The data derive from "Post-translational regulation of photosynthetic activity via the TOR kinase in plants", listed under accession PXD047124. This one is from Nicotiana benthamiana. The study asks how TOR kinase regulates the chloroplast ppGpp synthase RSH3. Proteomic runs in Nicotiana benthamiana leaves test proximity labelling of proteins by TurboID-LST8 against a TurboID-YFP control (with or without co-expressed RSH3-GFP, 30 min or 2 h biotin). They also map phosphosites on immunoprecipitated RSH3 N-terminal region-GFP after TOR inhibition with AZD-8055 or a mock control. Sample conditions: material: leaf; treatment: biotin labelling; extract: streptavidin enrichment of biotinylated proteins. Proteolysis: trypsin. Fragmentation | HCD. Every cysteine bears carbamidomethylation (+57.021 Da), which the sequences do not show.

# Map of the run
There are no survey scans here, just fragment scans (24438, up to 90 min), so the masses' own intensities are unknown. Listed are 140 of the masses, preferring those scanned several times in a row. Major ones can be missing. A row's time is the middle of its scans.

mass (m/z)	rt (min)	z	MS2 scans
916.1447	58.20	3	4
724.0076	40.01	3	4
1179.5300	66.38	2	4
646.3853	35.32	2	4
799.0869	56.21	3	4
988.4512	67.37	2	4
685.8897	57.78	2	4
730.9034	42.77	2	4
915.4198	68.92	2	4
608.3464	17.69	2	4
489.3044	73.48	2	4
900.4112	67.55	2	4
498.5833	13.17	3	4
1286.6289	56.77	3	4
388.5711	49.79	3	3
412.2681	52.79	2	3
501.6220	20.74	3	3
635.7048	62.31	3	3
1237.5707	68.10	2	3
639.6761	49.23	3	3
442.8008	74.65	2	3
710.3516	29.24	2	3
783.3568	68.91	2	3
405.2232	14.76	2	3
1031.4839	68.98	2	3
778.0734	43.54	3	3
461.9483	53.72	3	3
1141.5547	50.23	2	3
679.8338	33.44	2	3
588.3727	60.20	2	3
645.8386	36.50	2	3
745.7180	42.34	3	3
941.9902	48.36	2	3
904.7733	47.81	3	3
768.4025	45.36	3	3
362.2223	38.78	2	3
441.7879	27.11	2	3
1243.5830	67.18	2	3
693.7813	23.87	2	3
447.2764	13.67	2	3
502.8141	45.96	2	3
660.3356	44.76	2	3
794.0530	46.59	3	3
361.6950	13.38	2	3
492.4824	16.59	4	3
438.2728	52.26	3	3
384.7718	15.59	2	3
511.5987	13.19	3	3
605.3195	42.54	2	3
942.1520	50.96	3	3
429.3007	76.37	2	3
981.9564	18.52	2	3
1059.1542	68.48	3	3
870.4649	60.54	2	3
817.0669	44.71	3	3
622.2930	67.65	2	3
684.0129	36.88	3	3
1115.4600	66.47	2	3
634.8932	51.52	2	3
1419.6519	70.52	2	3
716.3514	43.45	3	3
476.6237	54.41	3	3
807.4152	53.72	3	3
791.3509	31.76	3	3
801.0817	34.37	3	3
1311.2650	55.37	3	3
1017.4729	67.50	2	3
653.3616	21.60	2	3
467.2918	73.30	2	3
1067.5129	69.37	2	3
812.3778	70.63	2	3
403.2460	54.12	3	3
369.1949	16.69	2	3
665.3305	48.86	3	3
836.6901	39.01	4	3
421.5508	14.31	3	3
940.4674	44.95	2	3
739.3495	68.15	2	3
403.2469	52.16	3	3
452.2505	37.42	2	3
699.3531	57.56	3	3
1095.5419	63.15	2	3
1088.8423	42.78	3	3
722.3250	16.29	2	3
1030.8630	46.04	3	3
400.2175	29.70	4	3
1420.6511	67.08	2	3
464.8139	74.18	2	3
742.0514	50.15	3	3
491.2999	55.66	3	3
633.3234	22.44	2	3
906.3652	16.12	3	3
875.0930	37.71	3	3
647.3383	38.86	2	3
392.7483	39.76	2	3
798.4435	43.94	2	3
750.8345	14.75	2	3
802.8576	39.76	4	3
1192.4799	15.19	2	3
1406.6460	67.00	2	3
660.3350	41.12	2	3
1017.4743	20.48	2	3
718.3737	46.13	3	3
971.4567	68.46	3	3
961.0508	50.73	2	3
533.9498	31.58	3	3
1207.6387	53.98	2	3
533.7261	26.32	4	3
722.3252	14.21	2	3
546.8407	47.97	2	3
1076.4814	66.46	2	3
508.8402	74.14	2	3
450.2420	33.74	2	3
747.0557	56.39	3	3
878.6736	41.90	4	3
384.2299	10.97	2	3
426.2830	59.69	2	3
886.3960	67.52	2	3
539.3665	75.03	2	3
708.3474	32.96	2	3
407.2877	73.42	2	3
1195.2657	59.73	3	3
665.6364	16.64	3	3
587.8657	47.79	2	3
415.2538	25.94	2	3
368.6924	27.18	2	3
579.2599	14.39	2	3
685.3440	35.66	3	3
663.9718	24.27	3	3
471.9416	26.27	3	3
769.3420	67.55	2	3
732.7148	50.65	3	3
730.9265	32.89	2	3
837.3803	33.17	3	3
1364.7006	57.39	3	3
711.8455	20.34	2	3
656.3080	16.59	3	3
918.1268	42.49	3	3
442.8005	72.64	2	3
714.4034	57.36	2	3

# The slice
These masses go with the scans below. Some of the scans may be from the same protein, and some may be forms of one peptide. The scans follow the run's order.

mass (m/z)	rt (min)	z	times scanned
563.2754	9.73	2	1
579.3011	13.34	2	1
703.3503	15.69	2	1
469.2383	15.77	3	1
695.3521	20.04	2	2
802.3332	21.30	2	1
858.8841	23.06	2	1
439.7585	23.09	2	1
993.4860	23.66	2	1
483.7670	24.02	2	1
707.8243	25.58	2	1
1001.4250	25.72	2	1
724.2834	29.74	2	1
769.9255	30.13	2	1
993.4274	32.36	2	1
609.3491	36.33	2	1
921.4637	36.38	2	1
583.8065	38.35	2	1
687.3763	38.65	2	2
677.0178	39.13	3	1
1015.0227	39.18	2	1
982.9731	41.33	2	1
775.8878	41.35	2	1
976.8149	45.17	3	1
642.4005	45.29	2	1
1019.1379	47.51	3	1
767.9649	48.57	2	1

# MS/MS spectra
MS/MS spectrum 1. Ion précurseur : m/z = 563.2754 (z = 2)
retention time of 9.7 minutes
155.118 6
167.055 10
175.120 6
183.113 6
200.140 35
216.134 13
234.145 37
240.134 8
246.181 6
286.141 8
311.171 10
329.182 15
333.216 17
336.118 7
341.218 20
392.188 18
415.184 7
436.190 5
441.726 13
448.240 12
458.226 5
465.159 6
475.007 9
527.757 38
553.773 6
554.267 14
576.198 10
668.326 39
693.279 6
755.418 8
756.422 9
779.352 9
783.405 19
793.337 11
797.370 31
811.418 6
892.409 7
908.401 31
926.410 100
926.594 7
Peptide call: AKEEGYDVSK (0.99)
Interpreted peaks:
b2-NH3	183.113
b2	200.140
y2-H2O	216.134
y2	234.145
b3-H2O	311.171
b3	329.182
y3	333.216
internal GYD	336.118
y4	448.240
b4	458.226
internal EGYD	465.159
y9 2+	527.757
precursor-H2O 2+	554.267
y6	668.326
y7-H2O	779.352
b7	793.337
y7	797.370
b8	892.409
y8-H2O	908.401
y8	926.410

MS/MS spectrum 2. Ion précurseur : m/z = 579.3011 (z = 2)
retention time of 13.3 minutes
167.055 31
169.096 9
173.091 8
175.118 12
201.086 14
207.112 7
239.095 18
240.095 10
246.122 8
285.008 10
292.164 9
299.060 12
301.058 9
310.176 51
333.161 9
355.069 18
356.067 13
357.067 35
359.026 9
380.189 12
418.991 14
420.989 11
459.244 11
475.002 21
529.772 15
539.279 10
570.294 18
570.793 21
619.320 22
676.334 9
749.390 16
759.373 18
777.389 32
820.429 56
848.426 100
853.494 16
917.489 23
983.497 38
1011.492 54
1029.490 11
Peptide call: RGYIEGTAYK (0.99)
Interpreted peaks:
internal TA	173.091
y2-H2O	292.164
y2	310.176
b7-H2O 2+	380.189
y5	539.279
precursor-H2O 2+	570.294
precursor-NH3 2+	570.793
b5	619.320
a7	749.390
b7-H2O	759.373
b7	777.389
a8	820.429
b8	848.426
a9	983.497
b9	1011.492

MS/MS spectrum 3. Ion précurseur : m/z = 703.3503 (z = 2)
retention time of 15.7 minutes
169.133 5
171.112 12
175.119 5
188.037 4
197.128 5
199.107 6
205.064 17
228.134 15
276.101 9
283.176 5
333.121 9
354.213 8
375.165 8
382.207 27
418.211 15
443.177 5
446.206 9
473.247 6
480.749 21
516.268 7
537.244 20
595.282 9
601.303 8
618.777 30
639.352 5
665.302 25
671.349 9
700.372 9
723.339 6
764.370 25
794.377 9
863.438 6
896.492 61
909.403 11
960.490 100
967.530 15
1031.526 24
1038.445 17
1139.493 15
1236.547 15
Peptide call: GIGM(+15.99)APVVQGGM(+15.99)TR (0.99)
Interpreted peaks:
internal PV-CO	169.133
b2	171.112
y1	175.119
internal PV	197.128
internal GM(+15.99)	205.064
b3	228.134
internal GM(+15.99)A	276.101
b4	375.165
b5-CH4SO	382.207
a5	418.211
b5	446.206
y5-CH4SO	473.247
y9 2+	480.749
y10 2+	516.268
y5	537.244
y6-CH4SO	601.303
y6	665.302
precursor-CH4SO 2+	671.349
y7-CH4SO	700.372
y7	764.370
y8	863.438
y9-CH4SO	896.492
y9	960.490
y10-CH4SO	967.530
y10	1031.526
Probable second peptide in the scan: AVPTEDAQGYAER [z=2] - y5 595.282, y6 723.339, y7 794.377, y8 909.403, y9 1038.445, y10 1139.493, y11 1236.547

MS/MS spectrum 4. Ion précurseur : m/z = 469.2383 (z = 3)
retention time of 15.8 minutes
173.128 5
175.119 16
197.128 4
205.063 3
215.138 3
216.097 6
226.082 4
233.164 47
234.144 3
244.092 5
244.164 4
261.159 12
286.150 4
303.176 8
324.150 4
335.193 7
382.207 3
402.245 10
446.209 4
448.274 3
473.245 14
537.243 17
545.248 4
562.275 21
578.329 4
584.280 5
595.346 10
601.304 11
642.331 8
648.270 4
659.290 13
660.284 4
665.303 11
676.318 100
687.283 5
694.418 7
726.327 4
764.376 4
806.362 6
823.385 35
Same neutral mass as scan 3, at another charge and at about the same time. Shared peaks include scan 3's b5, y1, y5, y6 and y7.
Peptide call: GIGM(+15.99)APVVQGGM(+15.99)TR (0.90)
Interpreted peaks:
y1	175.119
y6-H2O 2+	324.150
b5-CH4SO	382.207
b5	446.209
y5-CH4SO	473.245
y5	537.243
b7-CH4SO	578.329
y6-CH4SO	601.304
b7	642.331
y6-NH3	648.270
y6	665.303
y7	764.376

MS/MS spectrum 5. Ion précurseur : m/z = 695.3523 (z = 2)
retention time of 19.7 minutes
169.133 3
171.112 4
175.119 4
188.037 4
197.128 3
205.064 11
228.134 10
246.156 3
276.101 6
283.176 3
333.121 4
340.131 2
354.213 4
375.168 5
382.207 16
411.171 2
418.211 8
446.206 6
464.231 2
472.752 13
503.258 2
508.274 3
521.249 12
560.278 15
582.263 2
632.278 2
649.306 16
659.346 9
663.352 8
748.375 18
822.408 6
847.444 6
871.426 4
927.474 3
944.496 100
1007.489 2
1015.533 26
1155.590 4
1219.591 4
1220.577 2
Against scan 3, the neutral mass is about 16.00 Da lighter. Recurring here: scan 3's b2, b3, b4, b5 and y1. Moved by the same mass: scan 3's y5 to 521.249, y6 to 649.306, y7 to 748.375, y8 to 847.444, y9 to 944.496.
Peptide call: GIGM(+15.99)APVVQGGMTR (0.99)
Interpreted peaks:
internal PV-CO	169.133
b2	171.112
y1	175.119
internal PV	197.128
internal GM(+15.99)	205.064
b3	228.134
internal GM(+15.99)A	276.101
b4	375.168
b5-CH4SO	382.207
a5	418.211
b5	446.206
y4	464.231
y9 2+	472.752
y10 2+	508.274
y5	521.249
y6-NH3	632.278
y6	649.306
precursor-CH4SO 2+	663.352
y7	748.375
y8	847.444
y9-NH3	927.474
y9	944.496
y10	1015.533
y12-CH4SO	1155.590
y12	1219.591

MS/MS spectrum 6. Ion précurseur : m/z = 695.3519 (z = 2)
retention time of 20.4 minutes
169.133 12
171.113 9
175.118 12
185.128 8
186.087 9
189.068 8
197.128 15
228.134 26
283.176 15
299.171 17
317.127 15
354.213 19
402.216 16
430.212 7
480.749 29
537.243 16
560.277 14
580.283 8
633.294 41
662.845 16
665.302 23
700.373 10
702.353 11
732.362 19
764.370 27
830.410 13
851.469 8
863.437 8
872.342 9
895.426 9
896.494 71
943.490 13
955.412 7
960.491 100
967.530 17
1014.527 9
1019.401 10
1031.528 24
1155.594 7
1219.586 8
The same precursor as scan 5. A modification may sit on another residue here, which would move the fragments between the two sites. Recurring here: scan 5's b2, b3, y1 and y12.
Peptide call: GIGMAPVVQGGM(+15.99)TR (0.99)
Interpreted peaks:
internal PV-CO	169.133
b2	171.113
y1	175.118
internal QG	186.087
internal GM	189.068
internal PV	197.128
b3	228.134
a5	402.216
b5	430.212
y9 2+	480.749
y5	537.243
y6	665.302
y7-CH4SO	700.373
y7	764.370
y8	863.437
y9-CH4SO	896.494
y9	960.491
y10-CH4SO	967.530
y10	1031.528
y12-CH4SO	1155.594
y12	1219.586

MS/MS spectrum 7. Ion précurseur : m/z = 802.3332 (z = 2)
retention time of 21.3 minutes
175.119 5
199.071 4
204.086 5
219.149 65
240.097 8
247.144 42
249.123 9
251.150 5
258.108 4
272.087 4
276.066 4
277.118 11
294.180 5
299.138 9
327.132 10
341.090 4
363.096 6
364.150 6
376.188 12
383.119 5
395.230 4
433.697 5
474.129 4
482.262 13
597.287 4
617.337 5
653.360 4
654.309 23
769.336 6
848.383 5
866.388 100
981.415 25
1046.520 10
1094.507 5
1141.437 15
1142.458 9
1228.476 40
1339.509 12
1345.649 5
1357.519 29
Peptide call: VFESCDPDGDSTFK (0.99)
Interpreted peaks:
a2	219.149
b2	247.144
internal TF	249.123
internal CD	276.066
internal FE	277.118
y2	294.180
internal SCD	363.096
internal FES	364.150
b3	376.188
y3	395.230
y8 2+	433.697
y4	482.262
y5	597.287
y6	654.309
y7	769.336
y8-H2O	848.383
y8	866.388
y9	981.415
y10	1141.437
y11	1228.476
y12-H2O	1339.509
y12	1357.519

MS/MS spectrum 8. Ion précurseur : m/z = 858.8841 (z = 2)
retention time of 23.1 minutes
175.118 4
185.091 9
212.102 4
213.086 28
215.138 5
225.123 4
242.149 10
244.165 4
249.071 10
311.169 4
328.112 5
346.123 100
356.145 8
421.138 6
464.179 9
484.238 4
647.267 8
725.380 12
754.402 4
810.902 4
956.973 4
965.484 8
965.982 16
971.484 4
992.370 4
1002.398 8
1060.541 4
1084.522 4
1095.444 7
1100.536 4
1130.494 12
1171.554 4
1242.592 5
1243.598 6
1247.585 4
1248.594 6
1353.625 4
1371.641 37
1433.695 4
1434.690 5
Peptide call: LQKPEEPDFSAEPDD (0.99)
Interpreted peaks:
internal PD-CO	185.091
internal PD	213.086
b2-NH3	225.123
b2	242.149
y2	249.071
y3-H2O	328.112
y3	346.123
internal PEE	356.145
internal KPEE	484.238
internal PDFSAE	647.267
b6	725.380
y9	992.370
b9	1084.522
b10	1171.554
b11	1242.592
b11 iso1	1243.598
b12-H2O	1353.625
b12	1371.641

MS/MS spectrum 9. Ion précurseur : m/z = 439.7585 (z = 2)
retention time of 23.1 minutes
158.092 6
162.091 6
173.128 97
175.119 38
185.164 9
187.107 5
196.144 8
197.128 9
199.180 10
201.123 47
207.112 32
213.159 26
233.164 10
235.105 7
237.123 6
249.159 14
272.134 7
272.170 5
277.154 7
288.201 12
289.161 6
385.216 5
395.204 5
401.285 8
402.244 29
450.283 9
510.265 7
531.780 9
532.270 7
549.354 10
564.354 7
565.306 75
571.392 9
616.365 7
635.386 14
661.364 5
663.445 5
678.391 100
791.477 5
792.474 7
Peptide call: SLLYLNR (0.99)
Interpreted peaks:
y1-NH3	158.092
a2	173.128
y1	175.119
b2	201.123
internal LY-CO	249.159
y2-NH3	272.134
internal LY	277.154
y2	289.161
y3-NH3	385.216
y3	402.244
y4	565.306
y5-NH3	661.364
y5	678.391
y6	791.477

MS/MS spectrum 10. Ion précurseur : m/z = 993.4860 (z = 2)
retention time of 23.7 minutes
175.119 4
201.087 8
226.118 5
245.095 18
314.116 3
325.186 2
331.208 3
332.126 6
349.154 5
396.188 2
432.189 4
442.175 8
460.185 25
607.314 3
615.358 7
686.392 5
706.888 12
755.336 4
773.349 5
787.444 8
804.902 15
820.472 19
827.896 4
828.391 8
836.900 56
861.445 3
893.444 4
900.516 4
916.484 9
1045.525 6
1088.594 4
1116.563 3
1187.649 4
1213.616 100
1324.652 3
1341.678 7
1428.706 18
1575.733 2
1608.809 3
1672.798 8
Peptide call: EALPM(+15.99)SQPAEETAGGGLGVR (0.99)
Interpreted peaks:
y1	175.119
b2	201.087
internal QP	226.118
internal PM(+15.99)	245.095
internal PM(+15.99)S-H2O	314.116
y3	331.208
internal PM(+15.99)S	332.126
internal PM(+15.99)SQ	460.185
y13 2+	607.314
y7	615.358
y8	686.392
b7-H2O	755.336
b7	773.349
y9	787.444
y17-CH4SO 2+	804.902
y17-H2O 2+	827.896
y17-NH3 2+	828.391
y17 2+	836.900
y18-CH4SO 2+	861.445
y18 2+	893.444
y10	916.484
y11	1045.525
y12	1116.563
y13	1213.616
y14-NH3	1324.652
y14	1341.678
y15	1428.706
y16	1575.733
y17	1672.798

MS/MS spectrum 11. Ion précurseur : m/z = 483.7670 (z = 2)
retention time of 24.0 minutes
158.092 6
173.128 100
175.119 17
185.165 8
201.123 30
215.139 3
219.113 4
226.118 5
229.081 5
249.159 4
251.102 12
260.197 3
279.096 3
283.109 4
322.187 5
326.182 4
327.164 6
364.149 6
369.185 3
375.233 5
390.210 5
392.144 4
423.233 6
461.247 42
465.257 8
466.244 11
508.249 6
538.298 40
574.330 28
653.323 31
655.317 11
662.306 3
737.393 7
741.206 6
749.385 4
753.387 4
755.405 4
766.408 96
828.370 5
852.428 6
Peptide call: TVLDYSLR (0.99)
Interpreted peaks:
y1-NH3	158.092
a2	173.128
y1	175.119
b2	201.123
internal YS	251.102
internal DY	279.096
y5 2+	327.164
y3	375.233
y4	538.298
y5	653.323
y6-NH3	749.385
y6	766.408

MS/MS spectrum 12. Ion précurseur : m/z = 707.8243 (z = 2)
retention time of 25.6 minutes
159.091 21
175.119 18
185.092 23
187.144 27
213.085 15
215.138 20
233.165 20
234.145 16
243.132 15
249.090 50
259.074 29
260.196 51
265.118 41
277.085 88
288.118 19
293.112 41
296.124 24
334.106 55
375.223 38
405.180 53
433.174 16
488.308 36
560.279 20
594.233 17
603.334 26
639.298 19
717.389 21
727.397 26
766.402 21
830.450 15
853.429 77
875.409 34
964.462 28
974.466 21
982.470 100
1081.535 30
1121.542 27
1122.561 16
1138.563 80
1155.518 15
Peptide call: M(+15.99)EGVESYDIDIK (0.99)
Interpreted peaks:
b2-CH4SO	213.085
a2	249.090
b2-H2O	259.074
y2	260.196
b2	277.085
b3	334.106
y3	375.223
a4	405.180
b4	433.174
y4	488.308
y5	603.334
y6	766.402
y7	853.429
y8-H2O	964.462
y8	982.470
y9	1081.535
y10-NH3	1121.542
y10	1138.563

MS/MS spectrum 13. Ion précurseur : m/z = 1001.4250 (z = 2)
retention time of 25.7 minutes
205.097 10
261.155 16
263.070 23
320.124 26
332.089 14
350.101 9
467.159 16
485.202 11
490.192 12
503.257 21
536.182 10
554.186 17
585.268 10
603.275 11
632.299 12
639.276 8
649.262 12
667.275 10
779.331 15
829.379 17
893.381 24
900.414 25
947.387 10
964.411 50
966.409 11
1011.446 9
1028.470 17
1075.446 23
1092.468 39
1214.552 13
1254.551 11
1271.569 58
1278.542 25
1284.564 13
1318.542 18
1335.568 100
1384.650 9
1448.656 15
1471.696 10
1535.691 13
Peptide call: GFDM(+15.99)SIGWQANM(+15.99)ENQNK (0.99)
Interpreted peaks:
b2	205.097
y2	261.155
internal DM(+15.99)	263.070
b3	320.124
internal DM(+15.99)S-H2O	332.089
internal DM(+15.99)S	350.101
b4	467.159
b5-CH4SO	490.192
y4	503.257
b5-H2O	536.182
b5	554.186
b6-CH4SO	603.275
y5	632.299
a6	639.276
b6-H2O	649.262
b6	667.275
y6	779.331
y7-CH4SO	829.379
y7	893.381
y8-CH4SO	900.414
y8-NH3	947.387
y8	964.411
y9-CH4SO	1028.470
y9-NH3	1075.446
y9	1092.468
y10-CH4SO	1214.552
y11-CH4SO	1271.569
y10	1278.542
y11-NH3	1318.542
y11	1335.568
y12-CH4SO	1384.650
y12	1448.656
y13-CH4SO	1471.696
y13	1535.691

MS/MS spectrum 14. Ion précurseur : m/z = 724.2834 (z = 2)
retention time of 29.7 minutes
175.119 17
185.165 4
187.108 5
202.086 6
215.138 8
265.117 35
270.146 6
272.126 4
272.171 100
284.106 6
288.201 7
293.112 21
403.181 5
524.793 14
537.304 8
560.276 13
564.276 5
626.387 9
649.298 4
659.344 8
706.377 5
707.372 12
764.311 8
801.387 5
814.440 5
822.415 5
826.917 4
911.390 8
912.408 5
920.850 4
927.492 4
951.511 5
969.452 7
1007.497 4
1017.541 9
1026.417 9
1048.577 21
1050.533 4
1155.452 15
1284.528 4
Peptide call: YEEDFDDFDPR (0.99)
Interpreted peaks:
y1	175.119
a2	265.117
y2	272.171
b2	293.112
y5	649.298
y6	764.311
y7	911.390
y8	1026.417
y9	1155.452

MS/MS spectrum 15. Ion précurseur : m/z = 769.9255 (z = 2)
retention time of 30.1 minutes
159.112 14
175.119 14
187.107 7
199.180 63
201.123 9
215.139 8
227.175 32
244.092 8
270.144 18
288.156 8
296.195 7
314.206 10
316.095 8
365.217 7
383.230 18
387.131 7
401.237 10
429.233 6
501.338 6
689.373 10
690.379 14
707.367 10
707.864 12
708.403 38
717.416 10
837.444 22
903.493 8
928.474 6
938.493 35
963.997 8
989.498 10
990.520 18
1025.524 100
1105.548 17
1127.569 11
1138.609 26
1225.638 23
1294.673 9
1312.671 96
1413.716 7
Peptide call: LISSLSTEGTYIVR (0.99)
Interpreted peaks:
y1	175.119
a2	199.180
internal IS	201.123
b2	227.175
internal ISS-H2O	270.144
internal ISS	288.156
b3-H2O	296.195
b3	314.206
b4-H2O	383.230
b4	401.237
y6	708.403
y7	837.444
y8	938.493
y9	1025.524
y10	1138.609
y11	1225.638
y12-H2O	1294.673
y12	1312.671

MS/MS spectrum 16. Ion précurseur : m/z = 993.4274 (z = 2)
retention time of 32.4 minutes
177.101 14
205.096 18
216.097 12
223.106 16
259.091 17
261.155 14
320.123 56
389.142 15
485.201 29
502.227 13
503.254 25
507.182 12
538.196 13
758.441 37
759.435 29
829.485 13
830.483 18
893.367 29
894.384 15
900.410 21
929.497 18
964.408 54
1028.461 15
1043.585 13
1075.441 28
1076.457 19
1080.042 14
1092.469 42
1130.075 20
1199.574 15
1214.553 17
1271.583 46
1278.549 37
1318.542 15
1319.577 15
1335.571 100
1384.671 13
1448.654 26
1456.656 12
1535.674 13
Compared with scan 13, this peptide measures about 16.00 Da lighter. Recurring here: scan 13's y4, y7, y8, y9, y10, y11, y12 and y13. Moved by the same mass: that scan's b5 to 538.196.
Peptide call: GFDMSIGWQANM(+15.99)ENQNK (0.99)
Interpreted peaks:
a2	177.101
b2	205.096
y2	261.155
b3	320.123
y4	503.254
b5	538.196
y7	893.367
b8	894.384
y8-CH4SO	900.410
y8	964.408
y9-NH3	1075.441
b10-NH3	1076.457
y9	1092.469
y10-CH4SO	1214.553
y10	1278.549
y11-NH3	1318.542
y11	1335.571
y12	1448.654
y13	1535.674

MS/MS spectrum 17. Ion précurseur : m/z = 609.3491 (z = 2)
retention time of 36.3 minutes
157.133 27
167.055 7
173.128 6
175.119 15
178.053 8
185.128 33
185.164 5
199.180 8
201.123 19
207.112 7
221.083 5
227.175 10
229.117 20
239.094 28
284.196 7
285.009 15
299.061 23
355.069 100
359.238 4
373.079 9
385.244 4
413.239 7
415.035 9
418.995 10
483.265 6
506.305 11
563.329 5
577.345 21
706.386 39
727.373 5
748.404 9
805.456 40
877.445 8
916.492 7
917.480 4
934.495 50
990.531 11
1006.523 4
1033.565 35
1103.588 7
Peptide call: ALVEVEAFALR (0.99)
Interpreted peaks:
a2	157.133
y1	175.119
b2	185.128
internal VE-CO	201.123
internal VE	229.117
b3	284.196
y3	359.238
a4	385.244
b4	413.239
y4	506.305
y5	577.345
y6	706.386
y7	805.456
y8-H2O	916.492
y8	934.495
y9	1033.565

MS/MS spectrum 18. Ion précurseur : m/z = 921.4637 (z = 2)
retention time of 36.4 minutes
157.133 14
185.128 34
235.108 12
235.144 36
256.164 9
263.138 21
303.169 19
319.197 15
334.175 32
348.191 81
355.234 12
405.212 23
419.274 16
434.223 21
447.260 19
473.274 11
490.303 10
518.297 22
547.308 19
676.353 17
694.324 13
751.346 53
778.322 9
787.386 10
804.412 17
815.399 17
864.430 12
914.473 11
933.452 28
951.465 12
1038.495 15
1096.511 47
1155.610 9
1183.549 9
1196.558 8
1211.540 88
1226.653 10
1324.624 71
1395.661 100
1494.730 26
Peptide call: LAYVALDYEQELDTAK (0.99)
Interpreted peaks:
a2	157.133
b2	185.128
internal AY	235.108
internal YV-CO	235.144
internal YV	263.138
y3	319.197
internal AYV	334.175
b3	348.191
internal AYVA	405.212
y4	434.223
b4	447.260
a5	490.303
b5	518.297
y5	547.308
y6	676.353
y7-NH3	787.386
y7	804.412
y8	933.452
y9	1096.511
y10	1211.540
y11	1324.624
y12	1395.661
y13	1494.730

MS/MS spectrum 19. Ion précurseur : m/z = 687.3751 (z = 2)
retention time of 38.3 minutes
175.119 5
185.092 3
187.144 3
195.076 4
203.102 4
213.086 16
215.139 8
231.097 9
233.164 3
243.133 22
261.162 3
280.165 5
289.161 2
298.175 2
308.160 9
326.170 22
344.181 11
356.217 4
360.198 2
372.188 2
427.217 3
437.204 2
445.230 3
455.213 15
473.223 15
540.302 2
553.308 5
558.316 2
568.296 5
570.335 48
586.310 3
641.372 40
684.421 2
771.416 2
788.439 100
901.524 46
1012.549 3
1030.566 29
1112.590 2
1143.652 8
Peptide call: ETLEIFAPLANR (0.99)
Interpreted peaks:
y1	175.119
internal TL-CO	187.144
a2	203.102
b2-H2O	213.086
internal TL	215.139
b2	231.097
internal LE	243.133
y2	289.161
b3-H2O	326.170
b3	344.181
internal LEI	356.217
y3	360.198
a4	445.230
b4-H2O	455.213
b4	473.223
y5-NH3	553.308
a5	558.316
b5-H2O	568.296
y5	570.335
b5	586.310
y6	641.372
y7-NH3	771.416
y7	788.439
y8	901.524
y9-H2O	1012.549
y9	1030.566
y10	1143.652

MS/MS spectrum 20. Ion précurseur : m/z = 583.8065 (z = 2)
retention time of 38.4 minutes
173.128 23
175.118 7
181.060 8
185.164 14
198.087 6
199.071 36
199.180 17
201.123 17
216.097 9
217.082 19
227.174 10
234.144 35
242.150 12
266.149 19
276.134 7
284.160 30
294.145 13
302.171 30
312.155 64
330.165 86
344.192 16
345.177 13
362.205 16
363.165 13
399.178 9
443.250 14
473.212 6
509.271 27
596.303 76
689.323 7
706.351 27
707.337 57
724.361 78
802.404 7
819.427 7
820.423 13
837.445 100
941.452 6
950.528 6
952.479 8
Peptide call: (+42.01)-SSLLQSFQSK (0.99)
Interpreted peaks:
internal SL-CO	173.128
internal QS-H2O	198.087
b2-H2O	199.071
internal LL-CO	199.180
internal SL	201.123
internal QS	216.097
b2	217.082
internal LL	227.174
y2	234.144
internal LQ	242.150
internal FQ	276.134
a3	302.171
b3-H2O	312.155
b3	330.165
y3-H2O	344.192
y3-NH3	345.177
y3	362.205
internal QSF	363.165
b4	443.250
y4	509.271
y5	596.303
y6-H2O	706.351
y6-NH3	707.337
y6	724.361
y7-NH3	820.423
y7	837.445
y8	950.528

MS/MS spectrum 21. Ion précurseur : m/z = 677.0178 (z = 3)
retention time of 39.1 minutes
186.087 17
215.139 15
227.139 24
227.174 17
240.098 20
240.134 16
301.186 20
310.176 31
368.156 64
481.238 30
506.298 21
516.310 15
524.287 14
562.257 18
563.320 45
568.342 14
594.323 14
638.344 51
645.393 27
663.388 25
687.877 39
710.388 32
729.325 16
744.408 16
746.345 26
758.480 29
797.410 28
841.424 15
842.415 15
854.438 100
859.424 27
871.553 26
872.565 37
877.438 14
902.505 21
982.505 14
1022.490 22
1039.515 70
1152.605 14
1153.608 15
Peptide call: ATQNFTTILGQGSFGPVYK (0.99)
Interpreted peaks:
internal GQ	186.087
internal TI	215.139
internal IL	227.174
y2	310.176
y4	506.298
b5	562.257
y5	563.320
y6	710.388
b7-H2O	746.345
y7	797.410
y8	854.438
b8-H2O	859.424
b8	877.438
y9	982.505
y10-NH3	1022.490
y10	1039.515
y11	1152.605
y11 iso1	1153.608

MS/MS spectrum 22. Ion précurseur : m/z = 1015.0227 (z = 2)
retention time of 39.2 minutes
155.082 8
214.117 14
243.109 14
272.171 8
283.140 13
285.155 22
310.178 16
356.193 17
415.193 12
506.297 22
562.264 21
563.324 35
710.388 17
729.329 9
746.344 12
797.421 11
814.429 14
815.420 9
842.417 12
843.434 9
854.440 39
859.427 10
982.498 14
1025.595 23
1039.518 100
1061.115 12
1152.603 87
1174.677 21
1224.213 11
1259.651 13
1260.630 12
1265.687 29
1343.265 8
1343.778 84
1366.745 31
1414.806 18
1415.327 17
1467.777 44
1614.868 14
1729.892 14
Same neutral mass as scan 21, at another charge and at about the same time. Recurring here: scan 21's y4, y5, y6, y7, y8, y9, y10 and y11.
Peptide call: ATQNFTTILGQGSFGPVYK (0.99)
Interpreted peaks:
b2-H2O	155.082
internal QN	243.109
b3-H2O	283.140
y2	310.178
internal LGQG	356.193
b4	415.193
y4	506.297
b5	562.264
y5	563.324
y6	710.388
b7-H2O	746.344
y7	797.421
y8	854.440
b8-H2O	859.427
y9	982.498
y10	1039.518
y11	1152.603
y12	1265.687
y13	1366.745
y14	1467.777
y15	1614.868

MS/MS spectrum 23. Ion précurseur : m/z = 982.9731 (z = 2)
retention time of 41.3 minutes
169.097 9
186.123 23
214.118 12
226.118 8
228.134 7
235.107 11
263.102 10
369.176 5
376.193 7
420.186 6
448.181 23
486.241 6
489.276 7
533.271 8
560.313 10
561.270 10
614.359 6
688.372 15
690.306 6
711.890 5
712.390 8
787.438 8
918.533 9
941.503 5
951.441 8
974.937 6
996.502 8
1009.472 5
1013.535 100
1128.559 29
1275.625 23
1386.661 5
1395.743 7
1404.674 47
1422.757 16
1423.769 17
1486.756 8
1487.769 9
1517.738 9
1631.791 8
Peptide call: DFAGGIEFDPEVQALNSR (0.99)
Interpreted peaks:
internal VQ	228.134
a2	235.107
b2	263.102
y3	376.193
a5	420.186
b5	448.181
y4	489.276
a6	533.271
y5	560.313
b6	561.270
y6	688.372
b7	690.306
y7	787.438
y9-NH3	996.502
y9	1013.535
y10	1128.559
y11	1275.625
y12-H2O	1386.661
y12	1404.674
y13	1517.738
y15	1631.791

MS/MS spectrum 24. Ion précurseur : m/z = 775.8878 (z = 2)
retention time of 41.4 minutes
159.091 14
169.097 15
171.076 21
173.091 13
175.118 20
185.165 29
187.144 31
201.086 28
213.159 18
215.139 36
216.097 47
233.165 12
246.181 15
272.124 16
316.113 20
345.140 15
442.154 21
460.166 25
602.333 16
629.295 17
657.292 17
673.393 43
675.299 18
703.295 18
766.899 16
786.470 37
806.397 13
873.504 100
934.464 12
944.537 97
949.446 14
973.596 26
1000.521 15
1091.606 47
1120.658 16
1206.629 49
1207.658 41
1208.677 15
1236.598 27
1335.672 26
Peptide call: SGAEDFASLANELVK (0.99)
Interpreted peaks:
internal AE-CO	173.091
internal LV-CO	185.165
internal AE	201.086
internal LV	213.159
b3	216.097
y2	246.181
internal AED	316.113
b4	345.140
b5-H2O	442.154
b5	460.166
y7	786.470
y8	873.504
y9	944.537
y10	1091.606
y11	1206.629
y12	1335.672

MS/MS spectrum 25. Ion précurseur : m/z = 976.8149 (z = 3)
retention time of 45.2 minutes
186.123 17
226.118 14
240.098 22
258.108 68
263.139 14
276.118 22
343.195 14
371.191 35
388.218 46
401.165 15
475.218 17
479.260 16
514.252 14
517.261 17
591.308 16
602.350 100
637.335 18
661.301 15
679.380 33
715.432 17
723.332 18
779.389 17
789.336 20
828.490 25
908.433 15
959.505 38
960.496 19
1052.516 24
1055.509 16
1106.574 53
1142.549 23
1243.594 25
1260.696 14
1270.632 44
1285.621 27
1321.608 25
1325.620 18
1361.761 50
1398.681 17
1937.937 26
Peptide call: AVDDIIEHTYQISSLTSFEYVEPSGK (0.90)
Interpreted peaks:
y2-H2O	186.123
y4-NH3	371.191
y4	388.218
b4	401.165
b5	514.252
y5	517.261
y7	779.389
y8	908.433
y9	1055.509
y10	1142.549
y11	1243.594
b11	1285.621
b12	1398.681

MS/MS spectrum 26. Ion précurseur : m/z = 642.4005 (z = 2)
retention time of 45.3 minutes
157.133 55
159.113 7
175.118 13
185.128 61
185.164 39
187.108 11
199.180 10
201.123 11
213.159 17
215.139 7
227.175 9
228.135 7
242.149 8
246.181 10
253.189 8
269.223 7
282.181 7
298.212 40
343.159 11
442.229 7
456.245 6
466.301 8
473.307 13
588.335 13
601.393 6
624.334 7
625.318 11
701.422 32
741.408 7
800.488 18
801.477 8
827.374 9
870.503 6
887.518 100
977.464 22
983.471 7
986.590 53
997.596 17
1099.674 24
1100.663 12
Peptide call: AIIVSVIDNLVK (0.99)
Interpreted peaks:
a2	157.133
internal VS-CO	159.113
b2	185.128
internal IV-CO	185.164
internal VS	187.108
internal II-CO	199.180
internal IV	213.159
internal II	227.175
internal NL	228.135
y2	246.181
b3	298.212
internal IDN	343.159
internal VIDN	442.229
internal IDNL	456.245
b5-H2O	466.301
y4	473.307
y5	588.335
y6	701.422
y7	800.488
y8	887.518
y9	986.590
y10	1099.674

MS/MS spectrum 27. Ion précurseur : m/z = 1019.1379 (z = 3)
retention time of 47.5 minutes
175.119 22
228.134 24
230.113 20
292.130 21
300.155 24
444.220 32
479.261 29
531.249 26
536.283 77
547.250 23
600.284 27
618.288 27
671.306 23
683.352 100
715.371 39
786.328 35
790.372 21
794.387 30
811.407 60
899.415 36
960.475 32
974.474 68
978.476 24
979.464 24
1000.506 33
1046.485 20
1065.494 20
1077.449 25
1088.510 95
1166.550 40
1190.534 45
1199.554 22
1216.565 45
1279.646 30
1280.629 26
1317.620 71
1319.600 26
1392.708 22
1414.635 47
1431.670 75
Peptide call: SGFPSAATAGDDIFSSLNTQNYQFGGFQK (0.99)
Interpreted peaks:
internal LN	228.134
internal TQ	230.113
b3	292.130
y4	479.261
y5	536.283
b6	547.250
b7-H2O	600.284
b7	618.288
y6	683.352
b9	790.372
y7-NH3	794.387
y7	811.407
y8	974.474
b12	1077.449
y9	1088.510
b13	1190.534
y10-NH3	1199.554
y10	1216.565
y11	1317.620
b14-H2O	1319.600
y12-NH3	1414.635
y12	1431.670

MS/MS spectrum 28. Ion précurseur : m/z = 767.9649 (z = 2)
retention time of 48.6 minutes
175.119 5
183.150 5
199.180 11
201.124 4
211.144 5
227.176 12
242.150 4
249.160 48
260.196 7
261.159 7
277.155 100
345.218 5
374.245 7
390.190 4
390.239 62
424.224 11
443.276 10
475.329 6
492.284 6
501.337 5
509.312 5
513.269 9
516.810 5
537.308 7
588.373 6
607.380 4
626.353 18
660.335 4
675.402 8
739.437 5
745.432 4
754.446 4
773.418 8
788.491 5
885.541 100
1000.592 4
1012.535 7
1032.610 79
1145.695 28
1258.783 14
Peptide call: LYLIFPLSSQIIK (0.99)
Interpreted peaks:
internal PL-CO	183.150
internal LI-CO	199.180
internal LS	201.124
internal PL	211.144
internal LI	227.176
internal QI	242.150
a2	249.160
y2	260.196
internal IF	261.159
b2	277.155
internal LIF	374.245
b3	390.239
y8 2+	443.276
y4	501.337
internal PLSSQ	513.269
y9 2+	516.810
internal YLIF	537.308
y5	588.373
internal PLSSQI	626.353
y6	675.402
y7	788.491
y8	885.541
y9	1032.610
y10	1145.695
y11	1258.783

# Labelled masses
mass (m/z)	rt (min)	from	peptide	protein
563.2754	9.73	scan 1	AKEEGYDVSK	Apolipoprotein D-like (A0A1U7YB92)
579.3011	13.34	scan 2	RGYIEGTAYK	Apolipoprotein D-like (A0A1U7YB92)
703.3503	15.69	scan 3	GIGM(+15.99)APVVQGGM(+15.99)TR	Protein PLANT CADMIUM RESISTANCE 2 (A0A1S4BT66)
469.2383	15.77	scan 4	GIGM(+15.99)APVVQGGM(+15.99)TR	Protein PLANT CADMIUM RESISTANCE 2 (A0A1S4BT66)
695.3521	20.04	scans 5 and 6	GIGM(+15.99)APVVQGGMTR	Protein PLANT CADMIUM RESISTANCE 2 (A0A1S4BT66)
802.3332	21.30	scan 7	VFESCDPDGDSTFK	Probable cyclic nucleotide-gated ion channel 17 (A0A1U7X9D5)
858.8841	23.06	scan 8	LQKPEEPDFSAEPDD	Probable cyclic nucleotide-gated ion channel 17 (A0A1U7X9D5)
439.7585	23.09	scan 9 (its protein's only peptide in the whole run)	SLLYLNR	CAS1 domain-containing protein 1-like isoform X1 (A0A1U7V799) (rests on one peptide)
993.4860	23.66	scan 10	EALPM(+15.99)SQPAEETAGGGLGVR	Uncharacterized protein (A0A1S3ZRB7)
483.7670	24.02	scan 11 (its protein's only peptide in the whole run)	TVLDYSLR	Uncharacterized protein LOC104233510 (A0A1U7XE32) (rests on one peptide)
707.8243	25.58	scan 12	M(+15.99)EGVESYDIDIK	Copper transport protein CCH isoform X1 (A0A1U7YLH4)
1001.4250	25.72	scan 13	GFDM(+15.99)SIGWQANM(+15.99)ENQNK	Protein PLANT CADMIUM RESISTANCE 2 (A0A1S4BT66)
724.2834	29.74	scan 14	YEEDFDDFDPR	Clathrin interactor EPSIN 1-like isoform X1 (A0A1U7WY67)
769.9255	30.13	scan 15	LISSLSTEGTYIVR	Probable cyclic nucleotide-gated ion channel 17 (A0A1U7X9D5)
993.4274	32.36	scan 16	GFDMSIGWQANM(+15.99)ENQNK	Protein PLANT CADMIUM RESISTANCE 2 (A0A1S4BT66)
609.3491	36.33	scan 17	ALVEVEAFALR	Probable cyclic nucleotide-gated ion channel 17 (A0A1U7X9D5)
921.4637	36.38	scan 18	LAYVALDYEQELDTAK	Actin-103 (P93376)
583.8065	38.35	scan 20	(+42.01)-SSLLQSFQSK	Uncharacterized protein (A0A1S3ZRB7)
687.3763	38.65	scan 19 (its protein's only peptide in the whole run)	ETLEIFAPLANR	GTP diphosphokinase (A0A1U7XXE4) (rests on one peptide)
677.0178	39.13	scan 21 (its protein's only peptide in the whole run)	ATQNFTTILGQGSFGPVYK	Probable leucine-rich repeat receptor-like serine/threonine-protein kinase At5g15730 isoform X1 (A0A1U7YBS8) (rests on one peptide)
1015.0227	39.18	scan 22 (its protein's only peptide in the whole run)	ATQNFTTILGQGSFGPVYK	Probable leucine-rich repeat receptor-like serine/threonine-protein kinase At5g15730 isoform X1 (A0A1U7YBS8) (rests on one peptide)
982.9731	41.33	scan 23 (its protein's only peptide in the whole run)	DFAGGIEFDPEVQALNSR	Branchpoint-bridging protein-like (A0A1U7VTA4) (rests on one peptide)
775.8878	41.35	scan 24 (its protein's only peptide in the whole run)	SGAEDFASLANELVK	Uncharacterized protein LOC107786215 (A0AC58STH2) (rests on one peptide)
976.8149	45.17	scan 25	AVDDIIEHTYQISSLTSFEYVEPSGK	Clathrin interactor EPSIN 1-like isoform X1 (A0A1U7WY67)
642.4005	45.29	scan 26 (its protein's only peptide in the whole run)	AIIVSVIDNLVK	Probable N-acetyl-gamma-glutamyl-phosphate reductase, chloroplastic (A0A1U7X1B3) (rests on one peptide)
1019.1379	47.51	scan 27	SGFPSAATAGDDIFSSLNTQNYQFGGFQK	Clathrin interactor EPSIN 1-like isoform X1 (A0A1U7WY67)
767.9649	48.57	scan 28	LYLIFPLSSQIIK	Probable cyclic nucleotide-gated ion channel 17 (A0A1U7X9D5)

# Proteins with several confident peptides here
- Scans 1 and 2: 2 peptides of Apolipoprotein D-like (LOC104245323, A0A1U7YB92, Nicotiana sylvestris). These scans cover residues 63-72 and 144-153 of its 185 residues.
- Scans 3, 4, 5, 6, 13 and 16: 2 peptides of Protein PLANT CADMIUM RESISTANCE 2 (LOC107811547, A0A1S4BT66, Nicotiana tabacum). These scans cover residues 150-180 of its 180 residues.
- Scans 7, 8, 15, 17 and 28: 5 peptides of Probable cyclic nucleotide-gated ion channel 17 (LOC104235407, A0A1U7X9D5, Nicotiana sylvestris). These scans cover residues 229-241, 321-334, 502-515, 581-591 and 711-725 of its 725 residues.
- Scans 10 and 20: 2 peptides of Uncharacterized protein (LOC107789581, A0A1S3ZRB7, Nicotiana tabacum). These scans cover residues 2-31 of its 176 residues.
- Scans 14, 25 and 27: 3 peptides of Clathrin interactor EPSIN 1-like isoform X1 (LOC104231032, A0A1U7WY67, Nicotiana sylvestris). These scans cover residues 100-125, 270-280 and 568-596 of its 596 residues.